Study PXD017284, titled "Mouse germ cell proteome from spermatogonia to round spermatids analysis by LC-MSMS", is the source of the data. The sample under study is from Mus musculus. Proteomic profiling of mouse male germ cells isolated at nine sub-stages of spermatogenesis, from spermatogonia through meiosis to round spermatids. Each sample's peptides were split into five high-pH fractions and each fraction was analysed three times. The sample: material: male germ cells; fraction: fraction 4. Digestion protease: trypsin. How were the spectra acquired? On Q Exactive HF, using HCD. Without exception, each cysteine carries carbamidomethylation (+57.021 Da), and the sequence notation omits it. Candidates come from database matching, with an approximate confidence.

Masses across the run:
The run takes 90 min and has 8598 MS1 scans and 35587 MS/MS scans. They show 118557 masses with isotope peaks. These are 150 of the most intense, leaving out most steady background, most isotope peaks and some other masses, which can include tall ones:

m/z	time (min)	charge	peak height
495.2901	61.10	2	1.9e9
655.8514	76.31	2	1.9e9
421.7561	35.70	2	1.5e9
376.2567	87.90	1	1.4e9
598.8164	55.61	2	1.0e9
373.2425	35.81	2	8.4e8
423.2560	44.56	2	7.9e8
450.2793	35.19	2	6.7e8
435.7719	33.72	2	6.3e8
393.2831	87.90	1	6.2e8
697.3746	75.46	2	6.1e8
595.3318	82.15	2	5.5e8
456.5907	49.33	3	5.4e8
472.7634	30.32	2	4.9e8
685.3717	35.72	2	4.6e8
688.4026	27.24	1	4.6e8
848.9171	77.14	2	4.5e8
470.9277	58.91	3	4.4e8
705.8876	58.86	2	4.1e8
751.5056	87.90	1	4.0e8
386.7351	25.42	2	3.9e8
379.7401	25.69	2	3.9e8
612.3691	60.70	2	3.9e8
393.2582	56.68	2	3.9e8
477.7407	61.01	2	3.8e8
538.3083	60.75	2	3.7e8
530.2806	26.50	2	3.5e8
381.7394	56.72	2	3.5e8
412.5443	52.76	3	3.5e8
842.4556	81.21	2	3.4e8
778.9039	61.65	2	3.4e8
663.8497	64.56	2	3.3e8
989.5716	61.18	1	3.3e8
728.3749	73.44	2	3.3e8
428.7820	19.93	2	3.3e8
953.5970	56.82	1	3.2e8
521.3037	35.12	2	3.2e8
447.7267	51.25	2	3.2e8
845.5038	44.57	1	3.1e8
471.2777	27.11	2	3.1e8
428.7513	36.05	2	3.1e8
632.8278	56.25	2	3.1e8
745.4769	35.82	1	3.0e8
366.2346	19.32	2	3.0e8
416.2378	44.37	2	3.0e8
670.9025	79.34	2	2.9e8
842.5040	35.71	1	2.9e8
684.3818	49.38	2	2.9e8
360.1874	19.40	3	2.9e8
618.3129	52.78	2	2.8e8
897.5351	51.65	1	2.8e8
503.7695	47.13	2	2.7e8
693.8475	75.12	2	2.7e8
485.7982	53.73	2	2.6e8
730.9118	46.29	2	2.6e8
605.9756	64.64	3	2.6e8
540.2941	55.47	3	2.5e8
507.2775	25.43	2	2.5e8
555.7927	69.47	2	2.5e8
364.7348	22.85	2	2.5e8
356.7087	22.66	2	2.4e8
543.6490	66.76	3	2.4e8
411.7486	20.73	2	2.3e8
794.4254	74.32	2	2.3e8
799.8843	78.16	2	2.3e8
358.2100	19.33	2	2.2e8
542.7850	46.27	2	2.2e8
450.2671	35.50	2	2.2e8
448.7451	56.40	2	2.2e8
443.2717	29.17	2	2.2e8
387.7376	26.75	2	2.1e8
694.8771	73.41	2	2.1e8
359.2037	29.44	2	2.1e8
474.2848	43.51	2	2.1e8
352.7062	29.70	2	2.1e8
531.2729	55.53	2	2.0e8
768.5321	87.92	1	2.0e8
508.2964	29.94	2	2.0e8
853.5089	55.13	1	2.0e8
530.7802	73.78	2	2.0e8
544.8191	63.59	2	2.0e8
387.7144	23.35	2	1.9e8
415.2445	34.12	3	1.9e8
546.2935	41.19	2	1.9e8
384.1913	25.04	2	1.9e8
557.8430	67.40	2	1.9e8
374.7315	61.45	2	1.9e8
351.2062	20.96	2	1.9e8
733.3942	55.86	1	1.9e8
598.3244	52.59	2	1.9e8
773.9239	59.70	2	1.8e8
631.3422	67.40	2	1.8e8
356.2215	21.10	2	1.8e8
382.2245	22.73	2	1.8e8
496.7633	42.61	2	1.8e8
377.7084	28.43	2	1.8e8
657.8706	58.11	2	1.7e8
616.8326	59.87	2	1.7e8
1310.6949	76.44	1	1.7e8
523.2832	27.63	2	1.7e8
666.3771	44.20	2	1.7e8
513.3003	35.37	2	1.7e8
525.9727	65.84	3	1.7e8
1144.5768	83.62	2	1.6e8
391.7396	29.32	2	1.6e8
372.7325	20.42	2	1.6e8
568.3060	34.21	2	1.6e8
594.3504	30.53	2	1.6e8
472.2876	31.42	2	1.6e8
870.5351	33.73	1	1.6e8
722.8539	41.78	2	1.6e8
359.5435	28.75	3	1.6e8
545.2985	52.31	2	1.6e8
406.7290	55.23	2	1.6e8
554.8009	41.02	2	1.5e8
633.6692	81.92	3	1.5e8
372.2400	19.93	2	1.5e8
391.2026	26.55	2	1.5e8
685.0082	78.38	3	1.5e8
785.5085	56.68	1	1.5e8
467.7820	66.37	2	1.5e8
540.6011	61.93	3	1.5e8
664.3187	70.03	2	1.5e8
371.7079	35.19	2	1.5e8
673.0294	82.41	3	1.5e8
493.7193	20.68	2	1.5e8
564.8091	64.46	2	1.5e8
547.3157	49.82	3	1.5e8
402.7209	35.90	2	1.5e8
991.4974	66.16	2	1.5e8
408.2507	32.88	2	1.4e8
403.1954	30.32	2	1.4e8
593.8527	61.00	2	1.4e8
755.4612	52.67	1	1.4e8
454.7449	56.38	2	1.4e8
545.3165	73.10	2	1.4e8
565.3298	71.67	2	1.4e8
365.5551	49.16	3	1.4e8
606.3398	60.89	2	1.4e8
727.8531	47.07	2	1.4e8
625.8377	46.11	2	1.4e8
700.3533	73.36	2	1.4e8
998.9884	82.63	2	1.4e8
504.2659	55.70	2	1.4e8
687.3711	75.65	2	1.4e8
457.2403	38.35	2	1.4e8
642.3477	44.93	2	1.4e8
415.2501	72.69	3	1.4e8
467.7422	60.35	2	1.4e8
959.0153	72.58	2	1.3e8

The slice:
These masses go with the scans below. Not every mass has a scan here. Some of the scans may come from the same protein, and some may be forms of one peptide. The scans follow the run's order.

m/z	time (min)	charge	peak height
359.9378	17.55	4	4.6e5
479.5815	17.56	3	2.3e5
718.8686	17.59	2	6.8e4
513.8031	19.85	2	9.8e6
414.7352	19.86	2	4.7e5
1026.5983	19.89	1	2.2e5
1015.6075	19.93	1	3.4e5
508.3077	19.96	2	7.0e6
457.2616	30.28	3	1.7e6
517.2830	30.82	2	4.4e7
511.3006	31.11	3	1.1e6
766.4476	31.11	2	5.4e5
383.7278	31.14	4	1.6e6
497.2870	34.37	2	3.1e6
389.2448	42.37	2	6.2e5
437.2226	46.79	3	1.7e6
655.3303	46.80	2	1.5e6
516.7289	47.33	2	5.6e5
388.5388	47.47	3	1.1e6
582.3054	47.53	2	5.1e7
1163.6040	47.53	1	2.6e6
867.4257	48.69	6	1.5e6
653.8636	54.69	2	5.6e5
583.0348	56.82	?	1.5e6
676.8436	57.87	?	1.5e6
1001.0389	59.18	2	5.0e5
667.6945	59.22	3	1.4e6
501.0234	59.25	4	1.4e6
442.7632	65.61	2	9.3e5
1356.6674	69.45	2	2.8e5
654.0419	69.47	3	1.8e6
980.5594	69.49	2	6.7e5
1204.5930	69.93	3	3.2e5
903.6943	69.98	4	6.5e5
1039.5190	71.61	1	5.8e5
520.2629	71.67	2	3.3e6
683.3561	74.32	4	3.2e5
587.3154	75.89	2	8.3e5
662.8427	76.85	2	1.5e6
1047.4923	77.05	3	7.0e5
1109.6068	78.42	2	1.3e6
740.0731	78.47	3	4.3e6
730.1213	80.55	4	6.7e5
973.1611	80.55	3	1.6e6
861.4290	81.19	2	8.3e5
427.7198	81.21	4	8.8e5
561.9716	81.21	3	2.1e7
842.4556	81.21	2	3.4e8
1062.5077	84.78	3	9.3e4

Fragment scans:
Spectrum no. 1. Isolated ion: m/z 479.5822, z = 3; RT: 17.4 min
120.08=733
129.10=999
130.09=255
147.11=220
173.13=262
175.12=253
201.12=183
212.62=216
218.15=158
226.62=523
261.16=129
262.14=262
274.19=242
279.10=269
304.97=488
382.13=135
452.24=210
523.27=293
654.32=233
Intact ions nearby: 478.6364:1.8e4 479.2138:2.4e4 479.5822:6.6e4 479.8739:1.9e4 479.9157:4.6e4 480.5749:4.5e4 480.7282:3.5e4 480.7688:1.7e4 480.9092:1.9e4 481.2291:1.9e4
Peak labels: 129.10 y1-H2O | 120.08 imm F | 226.62 b4++ | 523.27 b5 | 262.14 b5++ | 130.09 y1-NH3 | 654.32 y6 | 147.11 y1 | 452.24 b4 | 261.16 internal LF
Best match: RASHALFPEHSGK
Confidence in the match: strong, 90%
Also possible: none in contention
Source protein: Apoptotic chromatin condensation inducer in the nucleus (Acin1, Q9JIX8)

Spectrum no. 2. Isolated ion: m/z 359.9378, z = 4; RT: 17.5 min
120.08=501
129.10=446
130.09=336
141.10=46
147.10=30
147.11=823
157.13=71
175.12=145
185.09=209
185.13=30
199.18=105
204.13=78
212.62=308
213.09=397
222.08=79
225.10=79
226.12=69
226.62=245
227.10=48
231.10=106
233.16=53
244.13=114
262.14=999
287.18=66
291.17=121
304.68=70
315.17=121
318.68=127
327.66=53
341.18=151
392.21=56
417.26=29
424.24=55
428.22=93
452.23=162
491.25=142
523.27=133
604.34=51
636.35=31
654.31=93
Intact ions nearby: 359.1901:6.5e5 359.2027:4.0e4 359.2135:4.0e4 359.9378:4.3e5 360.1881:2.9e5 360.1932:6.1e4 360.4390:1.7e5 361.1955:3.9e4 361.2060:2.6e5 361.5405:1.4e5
Same neutral mass as scan 1, at another charge and at about the same time. Shared peaks include scan 1's b4, b4++, b5, b5++, y1 and y6.
Peak labels: 262.14 b5++ | 147.11 y1 | 120.08 imm F | 129.10 y1-H2O | 130.09 y1-NH3 | 226.62 b4++ | 452.23 b4 | 523.27 b5 | 318.68 b6++ | 291.17 y3 | 315.17 b3 | 428.22 y4 | 654.31 y6 | 225.10 internal SH | 204.13 y2 | 157.13 internal AL-CO | 287.18 a3 | 392.21 b7++ | 424.24 a4 | 327.66 y6++ | 227.10 internal PE | 636.35 b6 | 185.13 internal AL
Best match: RASHALFPEHSGK
Confidence in the match: very strong, 99%
Also possible: none in contention
Source protein: Apoptotic chromatin condensation inducer in the nucleus (Acin1, Q9JIX8)

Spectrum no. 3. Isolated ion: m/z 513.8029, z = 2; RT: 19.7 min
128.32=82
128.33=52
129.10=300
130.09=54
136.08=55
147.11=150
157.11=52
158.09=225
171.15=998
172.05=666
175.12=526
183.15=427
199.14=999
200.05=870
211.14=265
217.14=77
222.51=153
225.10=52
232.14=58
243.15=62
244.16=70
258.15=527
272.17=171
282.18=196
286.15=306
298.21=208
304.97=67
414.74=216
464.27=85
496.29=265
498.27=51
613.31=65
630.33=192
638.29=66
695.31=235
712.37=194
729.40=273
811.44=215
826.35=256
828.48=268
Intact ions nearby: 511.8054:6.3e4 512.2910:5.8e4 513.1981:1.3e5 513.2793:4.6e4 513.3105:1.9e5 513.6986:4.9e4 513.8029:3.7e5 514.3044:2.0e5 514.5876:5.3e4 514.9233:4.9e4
Peak labels: 199.14 b2 | 171.15 a2 | 258.15 y4++ | 175.12 y1 | 729.40 y6 | 158.09 y1-NH3 | 414.74 y7++ | 811.44 y7-NH3 | 298.21 b3 | 712.37 y6-NH3 | 630.33 y5 | 272.17 y2 | 464.27 y8++ | 613.31 y5-NH3 | 157.11 y1-H2O | 498.27 y4-NH3
Best match: VVVVDSRPR
Confidence in the match: very strong, 99%
Also possible: none in contention
Source protein: Translation initiation factor eIF2B subunit delta (Eif2b4, Q61749)

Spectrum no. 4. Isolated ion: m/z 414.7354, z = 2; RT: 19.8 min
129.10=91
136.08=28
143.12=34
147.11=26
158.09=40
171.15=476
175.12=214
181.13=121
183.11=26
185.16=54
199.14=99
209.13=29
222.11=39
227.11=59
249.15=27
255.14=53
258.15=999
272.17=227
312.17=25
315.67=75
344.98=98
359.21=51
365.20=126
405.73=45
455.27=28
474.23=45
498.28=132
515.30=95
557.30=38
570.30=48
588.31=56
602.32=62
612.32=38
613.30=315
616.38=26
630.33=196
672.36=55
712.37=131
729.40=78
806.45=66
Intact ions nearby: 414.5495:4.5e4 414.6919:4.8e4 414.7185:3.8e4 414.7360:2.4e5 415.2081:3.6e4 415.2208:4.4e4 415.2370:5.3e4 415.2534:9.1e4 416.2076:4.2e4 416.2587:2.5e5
Relative to scan 3, this peptide measures about 198.13 Da lighter. The two peak together, so the shorter may have broken off the longer in the ion source. Recurring here: scan 3's b2, y1, y2, y4++, y5 and y6. Shifted by that mass, divided by the ion's charge: that scan's y7++ to 315.67 (y5++ here), y8++ to 365.20 (y6++ here).
Peak labels: 258.15 y4++ | 171.15 a2 | 613.30 y5-NH3 | 272.17 y2 | 175.12 y1 | 630.33 y5 | 498.28 y4-NH3 | 712.37 y6-NH3 | 365.20 y6++ | 181.13 b2-H2O | 199.14 b2 | 515.30 y4 | 729.40 y6 | 315.67 y5++ | 255.14 y2-NH3 | 405.73 p-H2O++ | 158.09 y1-NH3 | 557.30 b5 | 612.32 y5-H2O | 249.15 y4-H2O++
Best match: VVDSRPR
Confidence in the match: very strong, 98%
Also possible: none in contention
Source protein: Translation initiation factor eIF2B subunit delta (Eif2b4, Q61749)

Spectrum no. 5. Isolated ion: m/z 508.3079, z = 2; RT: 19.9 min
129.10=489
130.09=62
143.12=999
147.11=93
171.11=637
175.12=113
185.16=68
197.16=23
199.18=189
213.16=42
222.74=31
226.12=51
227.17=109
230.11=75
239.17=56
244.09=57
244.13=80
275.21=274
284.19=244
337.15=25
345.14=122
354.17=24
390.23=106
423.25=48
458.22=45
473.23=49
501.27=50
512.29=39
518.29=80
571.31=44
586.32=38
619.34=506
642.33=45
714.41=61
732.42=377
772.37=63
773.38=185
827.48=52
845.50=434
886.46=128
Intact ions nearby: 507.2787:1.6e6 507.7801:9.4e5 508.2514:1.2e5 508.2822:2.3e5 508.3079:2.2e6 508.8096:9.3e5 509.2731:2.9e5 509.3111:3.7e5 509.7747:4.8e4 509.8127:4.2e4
Peak labels: 143.12 a2 | 171.11 b2 | 619.34 y5 | 129.10 y1-H2O | 845.50 y7 | 732.42 y6 | 275.21 y2 | 284.19 b3 | 199.18 internal LL-CO | 345.14 internal TQD | 227.17 internal LL | 390.23 y3 | 147.11 y1 | 518.29 y4 | 244.13 internal DK | 230.11 internal TQ | 185.16 internal VL-CO | 130.09 y1-NH3 | 714.41 y6-H2O | 244.09 internal QD | 501.27 y4-NH3 | 473.23 internal TQDK | 423.25 y7++ | 458.22 internal LTQD | 213.16 internal VL
Best match: AVLLTQDKK
Confidence in the match: very strong, 99%
Also possible: none in contention
Source protein: tRNA (guanine(6)-N(2))-methyltransferase THUMP3 (Thumpd3, P97770)

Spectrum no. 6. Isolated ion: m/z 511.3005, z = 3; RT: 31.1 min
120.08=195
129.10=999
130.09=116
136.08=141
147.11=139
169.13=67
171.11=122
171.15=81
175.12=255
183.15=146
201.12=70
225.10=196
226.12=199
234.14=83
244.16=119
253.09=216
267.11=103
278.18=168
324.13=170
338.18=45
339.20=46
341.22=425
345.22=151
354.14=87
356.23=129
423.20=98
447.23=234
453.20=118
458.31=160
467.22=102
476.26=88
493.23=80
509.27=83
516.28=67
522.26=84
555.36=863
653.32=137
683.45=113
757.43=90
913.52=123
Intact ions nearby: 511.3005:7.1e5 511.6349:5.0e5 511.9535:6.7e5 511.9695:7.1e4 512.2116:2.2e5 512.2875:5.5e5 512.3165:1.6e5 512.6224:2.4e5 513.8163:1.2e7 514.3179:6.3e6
Peak labels: 555.36 y5 | 175.12 y1 | 278.18 y5++ | 458.31 y4 | 345.22 y3 | 653.32 b6 | 453.20 internal SHEV | 683.45 y6 | 467.22 b4 | 354.14 internal SHE | 201.12 b2 | 338.18 b3
Best match: ISHEVSPVKPIAVR
Confidence in the match: very strong, 99%
Also possible: none in contention
Source protein: DISP complex protein LRCH3 (Lrch3, Q8BVU0)

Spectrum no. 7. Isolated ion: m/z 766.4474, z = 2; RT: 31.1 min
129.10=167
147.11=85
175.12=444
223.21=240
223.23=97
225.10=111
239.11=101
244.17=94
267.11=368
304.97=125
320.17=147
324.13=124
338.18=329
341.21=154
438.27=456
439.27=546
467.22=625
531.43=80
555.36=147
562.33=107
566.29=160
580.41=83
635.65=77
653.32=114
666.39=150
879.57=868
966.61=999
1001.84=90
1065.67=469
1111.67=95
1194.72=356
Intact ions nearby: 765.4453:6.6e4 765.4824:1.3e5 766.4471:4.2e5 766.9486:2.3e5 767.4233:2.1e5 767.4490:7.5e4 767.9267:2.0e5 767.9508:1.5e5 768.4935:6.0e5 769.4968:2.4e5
Same neutral mass as scan 6, at another charge and at about the same time. The peaks in common include scan 6's b3, b4, b6, y1 and y5.
Peak labels: 966.61 y9 | 879.57 y8 | 467.22 b4 | 1065.67 y10 | 175.12 y1 | 267.11 internal HE | 1194.72 y11 | 338.18 b3 | 566.29 b5 | 666.39 y12++ | 555.36 y5 | 320.17 b3-H2O | 653.32 b6 | 225.10 internal SH | 239.11 internal HE-CO
Best match: ISHEVSPVKPIAVR
Confidence in the match: very strong, 99%
Also possible: none in contention
Source protein: DISP complex protein LRCH3 (Lrch3, Q8BVU0)

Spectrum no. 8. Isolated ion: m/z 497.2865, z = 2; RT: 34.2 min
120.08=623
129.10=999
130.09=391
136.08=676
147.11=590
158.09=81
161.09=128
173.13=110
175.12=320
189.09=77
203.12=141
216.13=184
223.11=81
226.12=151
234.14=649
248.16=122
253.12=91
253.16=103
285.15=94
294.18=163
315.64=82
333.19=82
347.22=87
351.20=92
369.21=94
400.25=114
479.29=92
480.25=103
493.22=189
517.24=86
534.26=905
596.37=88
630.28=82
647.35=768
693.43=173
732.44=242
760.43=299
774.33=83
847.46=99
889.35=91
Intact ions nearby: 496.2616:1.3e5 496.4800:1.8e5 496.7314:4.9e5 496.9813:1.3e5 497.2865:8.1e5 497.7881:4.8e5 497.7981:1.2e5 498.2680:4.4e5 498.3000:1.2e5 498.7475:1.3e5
Peak labels: 129.10 y1-H2O | 534.26 b4 | 647.35 b5 | 136.08 imm Y | 234.14 y2 | 147.11 y1 | 130.09 y1-NH3 | 760.43 b6 | 732.44 a6 | 216.13 y2-H2O | 847.46 b7 | 517.24 b4-NH3
Best match: RVYDLISK
Confidence in the match: very strong, 99%
Also possible: none in contention
Source protein: MAGE family member B11 (Mageb11, G3UW88)
Apparently also in the isolation window: TSLRPQTFYDGSHCSAR (4+), giving 175.12 y1 | 189.09 b2 | 333.19 y3 | 493.22 y4 | 630.28 y5 | 774.33 y7 | 889.35 y8

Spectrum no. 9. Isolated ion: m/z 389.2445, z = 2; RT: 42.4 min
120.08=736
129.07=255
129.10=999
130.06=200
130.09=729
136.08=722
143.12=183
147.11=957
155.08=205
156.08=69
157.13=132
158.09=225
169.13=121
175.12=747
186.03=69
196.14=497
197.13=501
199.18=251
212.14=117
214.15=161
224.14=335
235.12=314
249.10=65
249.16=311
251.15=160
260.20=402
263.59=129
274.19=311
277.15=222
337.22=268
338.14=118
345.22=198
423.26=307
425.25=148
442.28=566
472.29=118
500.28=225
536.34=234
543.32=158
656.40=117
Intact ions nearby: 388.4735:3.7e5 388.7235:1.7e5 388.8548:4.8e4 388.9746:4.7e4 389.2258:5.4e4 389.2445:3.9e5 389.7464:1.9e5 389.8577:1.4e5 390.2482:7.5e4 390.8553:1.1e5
Peak labels: 129.10 y1-H2O | 147.11 y1 | 130.09 y1-NH3 | 136.08 imm Y | 260.20 y2 | 224.14 b3-H2O | 423.26 y3 | 337.22 b4-H2O | 129.07 b2 | 536.34 y4 | 500.28 b5-H2O | 214.15 a3
Best match: AGLLYLK
Confidence in the match: strong, 85%
Also possible: none in contention
Source protein: Selection and upkeep of intraepithelial T-cells protein 10 (Skint10, A7TZG1)

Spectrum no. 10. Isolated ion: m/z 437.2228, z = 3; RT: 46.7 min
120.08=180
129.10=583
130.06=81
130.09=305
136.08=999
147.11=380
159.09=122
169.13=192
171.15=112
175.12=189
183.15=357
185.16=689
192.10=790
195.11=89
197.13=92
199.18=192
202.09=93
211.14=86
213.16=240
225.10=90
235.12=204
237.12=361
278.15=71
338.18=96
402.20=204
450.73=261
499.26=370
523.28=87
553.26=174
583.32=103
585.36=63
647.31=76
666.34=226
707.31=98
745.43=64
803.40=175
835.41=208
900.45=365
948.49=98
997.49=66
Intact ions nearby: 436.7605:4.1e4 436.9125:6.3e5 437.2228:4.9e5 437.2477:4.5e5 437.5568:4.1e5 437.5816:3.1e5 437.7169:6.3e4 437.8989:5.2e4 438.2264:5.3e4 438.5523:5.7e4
Peak labels: 136.08 imm Y | 129.10 y1-H2O | 147.11 y1 | 237.12 a2 | 130.09 y1-NH3 | 835.41 y6 | 159.09 imm W | 707.31 y5 | 948.49 y7 | 523.28 y8++ | 278.15 y2
Best match: YTPLKENWMK
Confidence in the match: very strong, 99%
Also possible: none in contention
Source protein: RNA-binding protein PNO1 (Pno1, Q9CPS7)
Apparently also in the isolation window: IVVPPHLGYGEK (3+), giving 213.16 b2 | 553.26 y5 | 666.34 y6 | 803.40 y7 | 900.45 y8

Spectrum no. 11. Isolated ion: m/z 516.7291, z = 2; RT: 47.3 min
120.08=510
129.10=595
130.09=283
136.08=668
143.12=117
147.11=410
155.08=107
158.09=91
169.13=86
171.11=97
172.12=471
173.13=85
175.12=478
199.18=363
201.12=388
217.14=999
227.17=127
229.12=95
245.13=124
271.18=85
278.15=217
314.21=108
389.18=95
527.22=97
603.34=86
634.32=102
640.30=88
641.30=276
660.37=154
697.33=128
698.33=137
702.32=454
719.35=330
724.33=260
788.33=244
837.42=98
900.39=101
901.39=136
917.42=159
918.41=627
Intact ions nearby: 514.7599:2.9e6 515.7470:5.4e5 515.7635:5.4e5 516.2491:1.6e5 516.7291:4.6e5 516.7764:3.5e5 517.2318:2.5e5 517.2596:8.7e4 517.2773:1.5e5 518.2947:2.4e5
Peak labels: 217.14 a2 | 129.10 y1-H2O | 120.08 imm F | 147.11 y1 | 130.09 y1-NH3 | 641.30 y5 | 724.33 y6-CH4SO | 788.33 y6 | 278.15 y2 | 245.13 b2 | 837.42 y7-CH4SO | 389.18 y3-H2O
Best match: MIM(+15.99)SFEMK
Confidence in the match: very strong, 99%
Also possible: none in contention
Source protein: U2 snRNP-associated SURP motif-containing protein (U2surp, Q6NV83)

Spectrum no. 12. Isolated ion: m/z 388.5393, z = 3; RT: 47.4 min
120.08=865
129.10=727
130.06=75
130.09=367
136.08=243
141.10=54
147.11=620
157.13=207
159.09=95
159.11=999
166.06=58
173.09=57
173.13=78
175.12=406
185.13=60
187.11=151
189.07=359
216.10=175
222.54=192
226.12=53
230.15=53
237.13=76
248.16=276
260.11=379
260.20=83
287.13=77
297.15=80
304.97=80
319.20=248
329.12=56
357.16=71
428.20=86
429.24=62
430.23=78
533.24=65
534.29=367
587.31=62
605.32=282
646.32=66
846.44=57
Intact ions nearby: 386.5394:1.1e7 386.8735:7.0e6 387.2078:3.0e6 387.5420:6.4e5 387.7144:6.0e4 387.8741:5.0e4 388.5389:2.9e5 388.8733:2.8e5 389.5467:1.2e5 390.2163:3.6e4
Peak labels: 159.11 a2 | 129.10 y1-H2O | 147.11 y1 | 260.11 internal MGA | 130.09 y1-NH3 | 534.29 y5 | 189.07 internal MG | 605.32 y6 | 248.16 y2 | 319.20 y3 | 157.13 internal AL-CO | 216.10 internal SQ | 187.11 b2 | 428.20 b5-H2O | 430.23 y4-NH3 | 287.13 internal ASQ | 357.16 b4-H2O | 587.31 y6-H2O | 429.24 y4-H2O | 185.13 internal AL | 173.09 internal AT | 230.15 y2-H2O
Best match: SVMGALASQATK
Confidence in the match: very strong, 99%
Also possible: none in contention
Source protein: 26S proteasome non-ATPase regulatory subunit 4 (Psmd4, O35226)

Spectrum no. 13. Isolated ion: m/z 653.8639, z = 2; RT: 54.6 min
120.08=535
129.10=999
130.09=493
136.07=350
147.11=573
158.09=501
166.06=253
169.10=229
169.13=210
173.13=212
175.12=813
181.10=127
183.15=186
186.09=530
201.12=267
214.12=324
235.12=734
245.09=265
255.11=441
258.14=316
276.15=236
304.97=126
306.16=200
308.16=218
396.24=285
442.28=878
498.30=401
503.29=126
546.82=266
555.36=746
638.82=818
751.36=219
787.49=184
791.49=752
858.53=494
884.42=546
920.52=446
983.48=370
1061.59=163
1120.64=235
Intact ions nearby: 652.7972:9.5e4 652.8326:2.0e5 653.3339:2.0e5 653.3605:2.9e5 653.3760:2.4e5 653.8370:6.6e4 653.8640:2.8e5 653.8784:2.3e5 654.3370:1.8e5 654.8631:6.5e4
Peak labels: 442.28 y4 | 175.12 y1 | 791.49 y7 | 555.36 y5 | 186.09 b2 | 158.09 a2 | 920.52 y8 | 255.11 b3-H2O | 396.24 y7++ | 1120.64 y10 | 751.36 b7
Best match: NASLEHVLPGLR at M+1
Confidence in the match: very strong, 99%
Also possible: none in contention
Source protein: Proteasome subunit beta type-10 (Psmb10, O35955)

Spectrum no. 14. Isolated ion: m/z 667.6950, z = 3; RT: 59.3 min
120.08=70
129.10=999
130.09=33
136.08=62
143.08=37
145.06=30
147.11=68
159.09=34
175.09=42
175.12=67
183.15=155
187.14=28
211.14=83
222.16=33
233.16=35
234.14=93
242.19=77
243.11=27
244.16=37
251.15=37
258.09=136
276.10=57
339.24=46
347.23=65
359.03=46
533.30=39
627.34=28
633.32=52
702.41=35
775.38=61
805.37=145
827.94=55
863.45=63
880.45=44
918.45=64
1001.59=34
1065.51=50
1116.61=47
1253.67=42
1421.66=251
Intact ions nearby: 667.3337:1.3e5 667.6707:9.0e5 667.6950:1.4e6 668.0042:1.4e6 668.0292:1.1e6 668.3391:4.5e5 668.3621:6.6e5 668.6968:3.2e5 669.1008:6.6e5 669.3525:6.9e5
Peak labels: 1421.66 y12 | 805.37 y7 | 242.19 b2 | 120.08 imm F | 175.12 y1 | 918.45 y8 | 775.38 y13++ | 633.32 y5 | 1065.51 y9 | 339.24 b3 | 880.45 y15++
Best match: LKPIKPMQFLGDEETVR
Confidence in the match: very strong, 99%
Also possible: none in contention
Source protein: Phosphoglycerate mutase 1 (Pgam1, Q9DBJ1)

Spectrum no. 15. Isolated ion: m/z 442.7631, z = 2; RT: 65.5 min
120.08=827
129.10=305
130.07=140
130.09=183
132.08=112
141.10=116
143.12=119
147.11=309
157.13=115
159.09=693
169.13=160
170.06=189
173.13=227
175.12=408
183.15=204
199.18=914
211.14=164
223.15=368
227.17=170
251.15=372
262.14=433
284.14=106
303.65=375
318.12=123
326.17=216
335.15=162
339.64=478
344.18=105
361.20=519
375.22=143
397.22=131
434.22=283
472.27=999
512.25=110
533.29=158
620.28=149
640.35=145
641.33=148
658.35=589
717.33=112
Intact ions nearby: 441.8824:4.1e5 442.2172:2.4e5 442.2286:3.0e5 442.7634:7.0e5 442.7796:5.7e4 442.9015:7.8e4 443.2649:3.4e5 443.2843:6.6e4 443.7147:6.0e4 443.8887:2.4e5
Peak labels: 472.27 y4 | 199.18 a2 | 159.09 imm W | 658.35 y5 | 262.14 y2 | 147.11 y1 | 129.10 y1-H2O | 326.17 internal PLD | 183.15 internal PL-CO | 130.09 y1-NH3 | 227.17 b2 | 211.14 internal PL | 641.33 y5-NH3 | 640.35 y5-H2O | 375.22 y3 | 397.22 internal IWP | 512.25 internal WPLD | 284.14 internal WP
Best match: IIWPLDK
Confidence in the match: very strong, 98%
Also possible: none in contention
Source protein: AT-rich interactive domain-containing protein 4A (Arid4a, F8VPQ2)

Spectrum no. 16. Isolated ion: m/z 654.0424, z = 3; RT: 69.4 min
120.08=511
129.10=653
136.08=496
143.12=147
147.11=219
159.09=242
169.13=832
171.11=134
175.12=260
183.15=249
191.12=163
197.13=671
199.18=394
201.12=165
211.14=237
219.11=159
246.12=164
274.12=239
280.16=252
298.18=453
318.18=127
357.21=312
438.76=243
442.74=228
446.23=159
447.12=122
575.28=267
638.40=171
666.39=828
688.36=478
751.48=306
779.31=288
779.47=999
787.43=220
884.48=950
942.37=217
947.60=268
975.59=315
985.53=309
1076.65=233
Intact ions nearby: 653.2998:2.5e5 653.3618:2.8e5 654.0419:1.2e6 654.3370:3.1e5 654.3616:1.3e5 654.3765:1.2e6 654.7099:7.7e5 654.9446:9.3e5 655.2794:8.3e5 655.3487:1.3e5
Peak labels: 779.47 b7 | 884.48 y8 | 169.13 internal PV-CO | 666.39 b6 | 197.13 internal PV | 129.10 y1-H2O | 688.36 y6 | 298.18 internal PVT | 975.59 b9 | 985.53 y9 | 751.48 a7 | 947.60 a9 | 575.28 y5 | 280.16 internal PVT-H2O | 183.15 internal PL-CO | 438.76 b8++ | 211.14 internal PL | 1076.65 b10 | 442.74 y8++ | 787.43 y7 | 147.11 y1 | 638.40 a6 | 201.12 internal VT | 446.23 y4 | 143.12 a2 | 171.11 b2 | 318.18 y3
Best match: GLRPLELPVTPVIEQGNK
Confidence in the match: very strong, 99%
Also possible: none in contention
Source protein: Spindlin interactor and repressor of chromatin-binding protein (Spindoc, Q05AH6)

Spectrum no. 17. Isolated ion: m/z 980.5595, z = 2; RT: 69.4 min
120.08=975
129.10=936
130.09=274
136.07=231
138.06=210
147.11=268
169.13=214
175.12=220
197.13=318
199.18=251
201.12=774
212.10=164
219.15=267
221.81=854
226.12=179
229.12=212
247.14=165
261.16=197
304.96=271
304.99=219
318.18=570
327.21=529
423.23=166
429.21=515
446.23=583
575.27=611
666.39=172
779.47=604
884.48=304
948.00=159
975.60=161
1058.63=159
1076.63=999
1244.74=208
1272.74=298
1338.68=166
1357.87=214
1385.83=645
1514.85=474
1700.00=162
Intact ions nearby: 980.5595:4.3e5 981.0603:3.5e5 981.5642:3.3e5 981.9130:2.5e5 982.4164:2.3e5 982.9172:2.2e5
The same neutral mass as scan 16, at another charge and at about the same time. Recurring here: that scan's b7, b9, b10, y1, y3, y4, y5 and y8.
Peak labels: 1076.63 b10 | 129.10 y1-H2O | 201.12 internal VT | 1385.83 b13 | 575.27 y5 | 779.47 b7 | 446.23 y4 | 318.18 y3 | 327.21 b3 | 429.21 y4-NH3 | 197.13 internal PV | 884.48 y8 | 1272.74 b12 | 130.09 y1-NH3 | 147.11 y1 | 169.13 internal PV-CO | 261.16 y2 | 666.39 b6 | 975.60 b9 | 1058.63 b10-H2O
Best match: GLRPLELPVTPVIEQGNK
Confidence in the match: very strong, 99%
Also possible: none in contention
Source protein: Spindlin interactor and repressor of chromatin-binding protein (Spindoc, Q05AH6)

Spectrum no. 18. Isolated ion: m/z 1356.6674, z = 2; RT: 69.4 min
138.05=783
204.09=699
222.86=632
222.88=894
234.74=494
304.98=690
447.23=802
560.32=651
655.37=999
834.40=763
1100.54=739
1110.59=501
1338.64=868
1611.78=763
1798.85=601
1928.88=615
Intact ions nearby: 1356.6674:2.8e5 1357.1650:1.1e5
Peak labels: 655.37 b6 | 447.23 y4 | 1611.78 y15 | 1100.54 b10 | 560.32 y5 | 1928.88 y18
Best match: KENALVQMADASQAQLAMNHLSGQR at M+1
Confidence in the match: weak, 60%
Also possible: none in contention
Source protein: Polypyrimidine tract-binding protein 3 (Ptbp3, Q8BHD7), if the peptide is right

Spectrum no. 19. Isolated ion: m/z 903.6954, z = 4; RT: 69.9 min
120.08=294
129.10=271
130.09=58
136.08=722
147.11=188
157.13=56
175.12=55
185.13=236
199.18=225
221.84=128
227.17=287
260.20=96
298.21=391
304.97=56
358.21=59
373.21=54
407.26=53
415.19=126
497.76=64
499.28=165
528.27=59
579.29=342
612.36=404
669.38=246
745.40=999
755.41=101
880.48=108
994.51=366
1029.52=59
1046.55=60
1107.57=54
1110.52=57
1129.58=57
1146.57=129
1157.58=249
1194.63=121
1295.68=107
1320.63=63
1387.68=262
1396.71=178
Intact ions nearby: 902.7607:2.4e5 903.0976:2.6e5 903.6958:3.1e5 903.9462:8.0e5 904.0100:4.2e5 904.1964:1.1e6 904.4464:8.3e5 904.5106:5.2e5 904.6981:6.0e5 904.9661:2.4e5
Peak labels: 745.40 y7 | 136.08 imm Y | 612.36 b5 | 994.51 b9 | 579.29 b10++ | 120.08 imm F | 129.10 y1-H2O | 1387.68 y13 | 1157.58 b10 | 669.38 b6 | 185.13 internal LA | 147.11 y1 | 499.28 b4 | 1146.57 y21++ | 880.48 b8 | 497.76 b9++ | 1320.63 b11 | 1029.52 y19++ | 528.27 internal PSTEL | 130.09 y1-NH3 | 1129.58 a10 | 157.13 internal LA-CO | 373.21 y7++
Best match: RGWVLGPNNYYSFASQQQKPEDSTIPSTELAK
Confidence in the match: strong, 90%
Also possible: none in contention
Source protein: 26S proteasome non-ATPase regulatory subunit 8 (Psmd8, Q9CX56)

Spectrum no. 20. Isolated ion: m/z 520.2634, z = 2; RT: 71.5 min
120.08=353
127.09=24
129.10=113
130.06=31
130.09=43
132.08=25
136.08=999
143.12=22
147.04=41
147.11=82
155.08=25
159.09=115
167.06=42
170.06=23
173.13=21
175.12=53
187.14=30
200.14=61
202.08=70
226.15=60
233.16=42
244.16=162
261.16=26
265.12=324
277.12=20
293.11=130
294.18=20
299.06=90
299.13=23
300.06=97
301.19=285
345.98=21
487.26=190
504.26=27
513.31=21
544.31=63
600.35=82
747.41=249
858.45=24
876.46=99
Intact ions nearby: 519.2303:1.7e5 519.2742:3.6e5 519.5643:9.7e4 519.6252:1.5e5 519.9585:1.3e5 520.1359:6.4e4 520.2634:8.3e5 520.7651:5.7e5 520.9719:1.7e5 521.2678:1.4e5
Peak labels: 136.08 imm Y | 120.08 imm F | 265.12 a2 | 301.19 y3 | 747.41 y6 | 487.26 y4 | 244.16 y2 | 293.11 b2 | 159.09 imm W | 129.10 y1-H2O | 876.46 y7 | 600.35 y5 | 147.11 y1 | 226.15 y2-H2O | 130.09 y1-NH3 | 233.16 internal FL-CO | 504.26 internal FLWG | 261.16 internal FL | 155.08 internal GP | 127.09 internal GP-CO | 858.45 y7-H2O | 277.12 internal EF
Best match: YEFLWGPK
Confidence in the match: very strong, 99%
Also possible: none in contention
Source protein: MAGE family member B11 (Mageb11, G3UW88)

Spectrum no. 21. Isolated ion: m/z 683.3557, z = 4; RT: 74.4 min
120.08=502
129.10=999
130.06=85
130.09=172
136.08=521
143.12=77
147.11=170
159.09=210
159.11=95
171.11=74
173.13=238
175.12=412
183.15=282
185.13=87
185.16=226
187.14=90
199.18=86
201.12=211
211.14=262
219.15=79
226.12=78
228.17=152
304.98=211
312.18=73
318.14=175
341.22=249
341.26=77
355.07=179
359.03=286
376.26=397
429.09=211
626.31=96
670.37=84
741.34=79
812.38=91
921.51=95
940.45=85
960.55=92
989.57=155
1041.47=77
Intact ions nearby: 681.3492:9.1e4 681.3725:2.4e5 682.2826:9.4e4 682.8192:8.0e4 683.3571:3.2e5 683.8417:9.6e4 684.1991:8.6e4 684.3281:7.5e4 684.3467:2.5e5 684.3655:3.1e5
Peak labels: 175.12 y1 | 211.14 b2-NH3 | 159.09 imm W | 228.17 b2 | 626.31 y4 | 812.38 y6 | 940.45 y7 | 741.34 y5 | 1041.47 y8 | 341.26 b3 | 312.18 y2
Best match: VKIPLDHGTLLIMEGATQADWQHR at M+1
Confidence in the match: strong, 90%
Also possible: none in contention
Source protein: Alpha-ketoglutarate-dependent dioxygenase alkB homolog 3 (Alkbh3, Q8K1E6)

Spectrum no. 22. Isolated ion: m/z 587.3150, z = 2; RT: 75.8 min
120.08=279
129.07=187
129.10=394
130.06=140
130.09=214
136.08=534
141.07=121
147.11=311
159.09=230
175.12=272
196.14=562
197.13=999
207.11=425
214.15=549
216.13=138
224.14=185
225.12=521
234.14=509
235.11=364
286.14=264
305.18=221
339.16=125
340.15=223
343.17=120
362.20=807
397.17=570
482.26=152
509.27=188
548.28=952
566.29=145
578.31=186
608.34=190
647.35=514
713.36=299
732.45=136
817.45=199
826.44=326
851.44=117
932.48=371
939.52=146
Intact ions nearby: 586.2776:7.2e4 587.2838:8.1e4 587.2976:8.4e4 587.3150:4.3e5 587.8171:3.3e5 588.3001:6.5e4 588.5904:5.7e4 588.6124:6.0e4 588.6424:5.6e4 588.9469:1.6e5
Peak labels: 548.28 y4-H2O | 136.08 imm Y | 207.11 a2 | 235.11 b2 | 826.44 y6 | 713.36 y5 | 120.08 imm F | 175.12 y1 | 608.34 b5 | 578.31 p-H2O++ | 939.52 y7 | 566.29 y4
Best match: AYILFYVER
Confidence in the match: very strong, 99%
Also possible: none in contention
Source protein: Ubiquitin carboxyl-terminal hydrolase 3 (Usp3, Q91W36)

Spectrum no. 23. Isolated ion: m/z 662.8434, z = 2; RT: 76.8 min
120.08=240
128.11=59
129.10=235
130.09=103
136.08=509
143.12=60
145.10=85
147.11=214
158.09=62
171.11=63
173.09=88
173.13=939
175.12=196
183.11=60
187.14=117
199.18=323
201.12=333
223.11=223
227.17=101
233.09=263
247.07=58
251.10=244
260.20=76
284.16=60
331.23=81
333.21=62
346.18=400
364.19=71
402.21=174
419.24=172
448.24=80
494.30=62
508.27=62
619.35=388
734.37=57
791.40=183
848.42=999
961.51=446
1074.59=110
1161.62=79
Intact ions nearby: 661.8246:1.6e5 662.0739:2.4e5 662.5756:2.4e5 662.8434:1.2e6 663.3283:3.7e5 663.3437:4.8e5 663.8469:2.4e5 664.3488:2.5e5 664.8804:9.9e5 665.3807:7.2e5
Peak labels: 848.42 y8 | 173.13 internal SL-CO | 136.08 imm Y | 961.51 y9 | 346.18 b3-H2O | 619.35 y5 | 201.12 internal SL | 199.18 internal LL-CO | 233.09 b2-H2O | 251.10 b2 | 120.08 imm F | 223.11 a2 | 175.12 y1 | 791.40 y7 | 402.21 y3-NH3 | 419.24 y3 | 1074.59 y10 | 227.17 internal LL | 1161.62 y11 | 364.19 b3 | 171.11 internal LG | 158.09 y1-NH3 | 183.11 internal SL-H2O | 143.12 internal LG-CO | 734.37 y6
Best match: YSLLGGDSLPFR
Confidence in the match: very strong, 99%
Also possible: none in contention
Source protein: Proto-oncogene tyrosine-protein kinase receptor Ret (Ret, P35546)

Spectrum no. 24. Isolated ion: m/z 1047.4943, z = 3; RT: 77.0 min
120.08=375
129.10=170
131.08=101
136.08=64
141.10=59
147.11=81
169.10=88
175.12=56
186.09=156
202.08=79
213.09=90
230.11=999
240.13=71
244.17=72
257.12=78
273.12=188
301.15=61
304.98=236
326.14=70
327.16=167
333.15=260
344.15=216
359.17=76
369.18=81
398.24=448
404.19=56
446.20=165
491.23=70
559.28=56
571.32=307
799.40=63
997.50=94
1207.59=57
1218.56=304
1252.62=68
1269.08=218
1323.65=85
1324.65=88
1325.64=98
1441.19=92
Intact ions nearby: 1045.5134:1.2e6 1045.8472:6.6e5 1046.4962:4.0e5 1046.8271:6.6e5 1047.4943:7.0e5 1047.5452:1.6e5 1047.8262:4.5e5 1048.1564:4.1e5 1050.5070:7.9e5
Peak labels: 120.08 imm F | 1218.56 y20++ | 333.15 internal NAF | 1269.08 y21++ | 344.15 b4 | 273.12 b3 | 129.10 y1-H2O | 131.08 a2 | 1325.64 b23++ | 147.11 y1 | 257.12 internal ANA | 326.14 b4-H2O | 491.23 b5 | 1252.62 y11 | 404.19 internal ANAF
Best match: SANAFLTPNCDWNQLRPEVFSTTTQDK
Confidence in the match: strong, 90%
Also possible: none in contention
Source protein: Disks large-associated protein 5 (Dlgap5, Q8K4R9)

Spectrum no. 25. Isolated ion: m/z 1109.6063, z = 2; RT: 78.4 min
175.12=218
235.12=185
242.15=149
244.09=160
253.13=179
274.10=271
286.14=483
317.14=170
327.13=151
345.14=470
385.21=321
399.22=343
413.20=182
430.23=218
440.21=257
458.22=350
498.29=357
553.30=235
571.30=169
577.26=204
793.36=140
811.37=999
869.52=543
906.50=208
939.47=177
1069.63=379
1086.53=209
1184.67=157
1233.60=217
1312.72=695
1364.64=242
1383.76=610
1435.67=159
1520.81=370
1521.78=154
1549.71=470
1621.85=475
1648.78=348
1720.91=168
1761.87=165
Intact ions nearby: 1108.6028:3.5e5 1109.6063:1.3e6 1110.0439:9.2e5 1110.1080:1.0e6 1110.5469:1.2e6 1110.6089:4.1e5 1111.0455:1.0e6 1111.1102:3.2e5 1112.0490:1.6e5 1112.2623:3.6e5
Peak labels: 1312.72 y13 | 1383.76 y14 | 869.52 y8 | 286.14 b3 | 1621.85 y16 | 1069.63 y10 | 1520.81 y15 | 498.29 b5 | 399.22 internal DAVL | 385.21 b4 | 175.12 y1 | 906.50 b9 | 413.20 internal DSLP | 1720.91 y17 | 244.09 internal GAD | 1184.67 y11
Best match: VDAVLVTHAGADSLPGLNSLLR
Confidence in the match: very strong, 99%
Also possible: none in contention
Source protein: Microtubule-associated protein 1S (Map1s, Q8C052)
Apparently also in the isolation window: TDGALLVNAMFFKPHWDEK (2+), giving 274.10 b3 | 345.14 b4 | 458.22 b5 | 571.30 b6 | 577.26 y4 | 811.37 y6 | 1086.53 y8 | 1233.60 y9 | 1364.64 y10 | 1435.67 y11 | 1549.71 y12 | 1648.78 y13 | 1761.87 y14

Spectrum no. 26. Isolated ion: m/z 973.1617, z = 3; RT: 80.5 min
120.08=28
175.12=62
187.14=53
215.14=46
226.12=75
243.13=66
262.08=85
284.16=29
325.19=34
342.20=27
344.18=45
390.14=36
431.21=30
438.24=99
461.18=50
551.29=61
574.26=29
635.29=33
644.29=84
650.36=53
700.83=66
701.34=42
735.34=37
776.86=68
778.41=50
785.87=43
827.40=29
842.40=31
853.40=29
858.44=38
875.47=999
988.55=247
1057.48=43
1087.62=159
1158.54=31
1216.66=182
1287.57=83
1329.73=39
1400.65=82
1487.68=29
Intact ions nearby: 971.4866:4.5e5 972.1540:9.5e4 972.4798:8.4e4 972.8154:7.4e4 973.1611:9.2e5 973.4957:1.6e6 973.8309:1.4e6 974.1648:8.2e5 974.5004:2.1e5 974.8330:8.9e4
Peak labels: 875.47 y7 | 988.55 y8 | 1216.66 y10 | 1087.62 y9 | 438.24 y7++ | 262.08 b2 | 644.29 b12++ | 1287.57 b12 | 1400.65 b13 | 226.12 internal PQ | 243.13 internal EL | 700.83 b13++ | 175.12 y1 | 551.29 y4 | 187.14 internal TL-CO | 650.36 y5 | 461.18 b4 | 778.41 y6 | 215.14 internal TL | 344.18 internal TEL | 785.87 b15-H2O++ | 1057.48 b10 | 1329.73 y11 | 858.44 y7-NH3 | 735.34 b14-H2O++ | 390.14 b3 | 325.19 internal PQV | 635.29 b12-H2O++ | 842.40 b16-H2O++ | 1158.54 b11 | 431.21 internal TELS | 574.26 b5 | 1487.68 b14 | 853.40 b8 | 120.08 imm F | 342.20 internal LEV
Best match: TCQALAAHGFTELSTLEVLPQVYNVR
Confidence in the match: very strong, 99%
Also possible: none in contention
Source protein: tRNA (adenine(58)-N(1))-methyltransferase catalytic subunit TRMT61A (Trmt61a, Q80XC2)

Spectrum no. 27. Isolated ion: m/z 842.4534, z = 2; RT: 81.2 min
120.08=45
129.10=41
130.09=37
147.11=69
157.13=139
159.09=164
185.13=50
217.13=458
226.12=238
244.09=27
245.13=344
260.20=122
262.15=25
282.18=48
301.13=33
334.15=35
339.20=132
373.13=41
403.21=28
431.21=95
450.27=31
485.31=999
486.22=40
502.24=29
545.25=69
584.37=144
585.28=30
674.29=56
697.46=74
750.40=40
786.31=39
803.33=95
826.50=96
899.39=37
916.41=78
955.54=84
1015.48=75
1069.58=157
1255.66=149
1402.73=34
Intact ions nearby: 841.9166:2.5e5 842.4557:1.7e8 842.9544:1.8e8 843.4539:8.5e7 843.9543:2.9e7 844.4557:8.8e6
Peak labels: 485.31 y4 | 217.13 internal PF-CO | 245.13 internal PF | 226.12 internal PQ | 159.09 imm W | 1069.58 y9 | 1255.66 y10 | 584.37 y5 | 157.13 a2 | 339.20 internal PQI | 260.20 y2 | 826.50 y7 | 803.33 internal PFWNEE | 431.21 internal PFW | 955.54 y8 | 697.46 y6 | 147.11 y1 | 545.25 internal PFWN | 674.29 internal PFWNE | 185.13 b2 | 282.18 b3 | 120.08 imm F | 129.10 y1-H2O | 373.13 internal NEE | 486.22 internal NEEI | 750.40 y12++ | 130.09 y1-NH3 | 334.15 internal FW | 1402.73 y11 | 301.13 internal WN | 244.09 internal NE
Best match: ALPFWNEEIVPQIK
Confidence in the match: very strong, 99%
Also possible: none in contention
Source protein: Phosphoglycerate mutase 1 (Pgam1, Q9DBJ1)

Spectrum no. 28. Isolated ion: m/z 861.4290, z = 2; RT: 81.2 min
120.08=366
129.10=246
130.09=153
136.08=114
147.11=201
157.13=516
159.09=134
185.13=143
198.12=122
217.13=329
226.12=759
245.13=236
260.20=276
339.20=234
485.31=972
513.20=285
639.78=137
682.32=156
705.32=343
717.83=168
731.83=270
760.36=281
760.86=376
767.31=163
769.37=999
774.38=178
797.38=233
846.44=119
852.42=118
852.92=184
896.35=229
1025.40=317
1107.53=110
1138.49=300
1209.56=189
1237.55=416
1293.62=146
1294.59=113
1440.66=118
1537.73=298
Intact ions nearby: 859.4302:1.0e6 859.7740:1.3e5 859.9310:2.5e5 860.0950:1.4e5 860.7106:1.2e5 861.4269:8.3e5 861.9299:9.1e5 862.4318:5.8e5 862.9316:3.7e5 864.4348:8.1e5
Peak labels: none
Best match: unknown

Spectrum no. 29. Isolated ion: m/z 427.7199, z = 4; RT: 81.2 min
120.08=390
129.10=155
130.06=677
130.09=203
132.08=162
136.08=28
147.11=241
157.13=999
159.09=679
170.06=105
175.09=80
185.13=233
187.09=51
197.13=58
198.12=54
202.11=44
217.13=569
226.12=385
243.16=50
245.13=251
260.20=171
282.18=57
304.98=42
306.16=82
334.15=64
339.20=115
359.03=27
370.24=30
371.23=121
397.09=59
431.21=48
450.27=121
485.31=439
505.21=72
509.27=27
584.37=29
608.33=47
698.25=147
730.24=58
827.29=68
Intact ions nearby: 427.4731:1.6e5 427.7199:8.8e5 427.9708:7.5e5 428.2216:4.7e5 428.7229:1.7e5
Peak labels: 157.13 a2 | 159.09 imm W | 217.13 internal PF-CO | 485.31 y4 | 120.08 imm F | 226.12 internal PQ | 245.13 internal PF | 147.11 y1 | 185.13 b2 | 130.09 y1-NH3 | 260.20 y2 | 129.10 y1-H2O | 371.23 y3-NH3 | 339.20 internal PQI | 306.16 internal FW-CO | 827.29 internal PFWNEE(+23.96) | 334.15 internal FW | 397.09 internal NEE(+23.96) | 197.13 internal VP | 282.18 b3 | 198.12 internal PQ-CO | 243.16 y4++ | 431.21 internal PFW | 370.24 y3-H2O | 584.37 y5
Best match: ALPFWNEEIVPQIK and an aluminium ion in place of three protons (+23.958 Da), position not fixed by the fragments
Confidence in the match: weak, 40%
Also possible: none in contention
Source protein: Phosphoglycerate mutase 1 (Pgam1, Q9DBJ1), if the peptide is right

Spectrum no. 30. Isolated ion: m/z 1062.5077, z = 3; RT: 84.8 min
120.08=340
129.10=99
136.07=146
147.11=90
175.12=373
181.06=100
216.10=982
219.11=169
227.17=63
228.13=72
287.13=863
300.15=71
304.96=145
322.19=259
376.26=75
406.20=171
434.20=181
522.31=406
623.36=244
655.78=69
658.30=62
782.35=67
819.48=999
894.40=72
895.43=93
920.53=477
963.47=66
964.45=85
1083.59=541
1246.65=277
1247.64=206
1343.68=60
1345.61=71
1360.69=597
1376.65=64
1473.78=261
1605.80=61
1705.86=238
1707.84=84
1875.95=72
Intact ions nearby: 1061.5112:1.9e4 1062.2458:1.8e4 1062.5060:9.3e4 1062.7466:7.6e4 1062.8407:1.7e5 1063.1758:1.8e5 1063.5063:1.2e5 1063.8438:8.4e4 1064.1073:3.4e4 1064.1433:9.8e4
Peak labels: 819.48 y7 | 216.10 b2 | 287.13 b3 | 1360.69 y11 | 1083.59 y9 | 920.53 y8 | 522.31 y4 | 175.12 y1 | 120.08 imm F | 1246.65 y10 | 1473.78 y12 | 623.36 y5 | 1705.86 y14 | 434.20 b4 | 406.20 a4 | 219.11 internal AF | 136.07 imm Y | 1875.95 y16 | 228.13 internal IN | 894.40 b8 | 1376.65 y24++ | 1343.68 y11-NH3
Best match: SQAFLEM(+15.99)ASEEAAVTMINYYTPVTPHLR
Confidence in the match: very strong, 99%
Also possible: none in contention
Source protein: Polypyrimidine tract-binding protein 3 (Ptbp3, Q8BHD7)

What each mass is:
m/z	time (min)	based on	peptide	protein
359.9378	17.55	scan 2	RASHALFPEHSGK	Acin1
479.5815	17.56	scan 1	RASHALFPEHSGK	Acin1
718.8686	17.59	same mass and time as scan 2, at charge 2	RASHALFPEHSGK	Acin1
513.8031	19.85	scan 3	VVVVDSRPR	Eif2b4
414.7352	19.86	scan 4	VVDSRPR	Eif2b4
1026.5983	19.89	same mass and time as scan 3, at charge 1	VVVVDSRPR	Eif2b4
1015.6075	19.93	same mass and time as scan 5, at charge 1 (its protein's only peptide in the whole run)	AVLLTQDKK	Thumpd3 (rests on one peptide)
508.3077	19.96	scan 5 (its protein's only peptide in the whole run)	AVLLTQDKK	Thumpd3 (rests on one peptide)
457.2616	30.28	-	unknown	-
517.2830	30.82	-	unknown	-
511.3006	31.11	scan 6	ISHEVSPVKPIAVR	Lrch3
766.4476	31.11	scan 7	ISHEVSPVKPIAVR	Lrch3
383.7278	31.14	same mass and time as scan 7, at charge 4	ISHEVSPVKPIAVR	Lrch3
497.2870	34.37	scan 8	RVYDLISK	Mageb11
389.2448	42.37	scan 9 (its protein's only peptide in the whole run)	AGLLYLK	Skint10 (rests on one peptide)
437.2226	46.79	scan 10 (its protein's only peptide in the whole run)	YTPLKENWMK	Pno1 (rests on one peptide)
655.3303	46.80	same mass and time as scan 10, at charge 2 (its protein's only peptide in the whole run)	YTPLKENWMK	Pno1 (rests on one peptide)
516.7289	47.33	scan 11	MIM(+15.99)SFEMK	U2surp
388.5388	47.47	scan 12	SVMGALASQATK	Psmd4
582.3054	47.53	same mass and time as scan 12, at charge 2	SVMGALASQATK	Psmd4
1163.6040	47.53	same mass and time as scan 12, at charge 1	SVMGALASQATK	Psmd4
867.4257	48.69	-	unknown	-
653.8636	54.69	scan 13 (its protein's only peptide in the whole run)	NASLEHVLPGLR at M+1	Psmb10 (rests on one peptide)
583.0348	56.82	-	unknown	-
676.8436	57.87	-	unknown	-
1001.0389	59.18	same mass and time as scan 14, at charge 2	LKPIKPMQFLGDEETVR	Pgam1
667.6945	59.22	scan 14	LKPIKPMQFLGDEETVR	Pgam1
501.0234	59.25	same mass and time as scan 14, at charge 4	LKPIKPMQFLGDEETVR	Pgam1
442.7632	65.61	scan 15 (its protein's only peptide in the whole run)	IIWPLDK	Arid4a (rests on one peptide)
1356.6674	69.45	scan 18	KENALVQMADASQAQLAMNHLSGQR at M+1 (uncertain)	Ptbp3, if the peptide is right
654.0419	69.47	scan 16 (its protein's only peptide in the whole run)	GLRPLELPVTPVIEQGNK	Spindoc (rests on one peptide)
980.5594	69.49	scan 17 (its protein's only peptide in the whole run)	GLRPLELPVTPVIEQGNK	Spindoc (rests on one peptide)
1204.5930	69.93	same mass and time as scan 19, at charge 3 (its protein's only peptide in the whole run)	RGWVLGPNNYYSFASQQQKPEDSTIPSTELAK	Psmd8 (rests on one peptide)
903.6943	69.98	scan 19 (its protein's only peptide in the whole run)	RGWVLGPNNYYSFASQQQKPEDSTIPSTELAK	Psmd8 (rests on one peptide)
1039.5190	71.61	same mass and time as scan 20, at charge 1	YEFLWGPK	Mageb11
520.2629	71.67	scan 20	YEFLWGPK	Mageb11
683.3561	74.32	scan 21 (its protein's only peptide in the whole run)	VKIPLDHGTLLIMEGATQADWQHR at M+1	Alkbh3 (rests on one peptide)
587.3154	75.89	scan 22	AYILFYVER	Usp3
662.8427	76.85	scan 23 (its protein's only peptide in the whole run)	YSLLGGDSLPFR	Ret (rests on one peptide)
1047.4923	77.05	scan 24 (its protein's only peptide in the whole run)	SANAFLTPNCDWNQLRPEVFSTTTQDK	Dlgap5 (rests on one peptide)
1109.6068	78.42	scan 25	VDAVLVTHAGADSLPGLNSLLR	Map1s
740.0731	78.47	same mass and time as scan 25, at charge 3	VDAVLVTHAGADSLPGLNSLLR	Map1s
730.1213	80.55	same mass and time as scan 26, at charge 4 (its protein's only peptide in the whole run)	TCQALAAHGFTELSTLEVLPQVYNVR	Trmt61a (rests on one peptide)
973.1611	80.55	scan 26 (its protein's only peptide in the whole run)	TCQALAAHGFTELSTLEVLPQVYNVR	Trmt61a (rests on one peptide)
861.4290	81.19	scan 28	unknown	-
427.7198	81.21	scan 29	ALPFWNEEIVPQIK with an aluminium ion in place of three protons (+23.958 Da); the site is not settled (only a guess)	Pgam1, if the peptide is right
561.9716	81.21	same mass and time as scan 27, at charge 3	ALPFWNEEIVPQIK	Pgam1
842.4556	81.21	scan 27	ALPFWNEEIVPQIK	Pgam1
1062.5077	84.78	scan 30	SQAFLEM(+15.99)ASEEAAVTMINYYTPVTPHLR	Ptbp3

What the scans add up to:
- Scans 3 and 4: 2 peptides of Translation initiation factor eIF2B subunit delta (Eif2b4, Q61749). These scans cover residues 359-367 of its 524 residues.
- Scans 8 and 20: 2 peptides of MAGE family member B11 (Mageb11, G3UW88). These scans cover residues 156-163 and 251-258 of its 330 residues.
- Scans 14 and 27: 2 peptides of Phosphoglycerate mutase 1 (Pgam1, Q9DBJ1). These scans cover residues 163-176 and 224-240 of its 254 residues. Scan 29 may belong here too.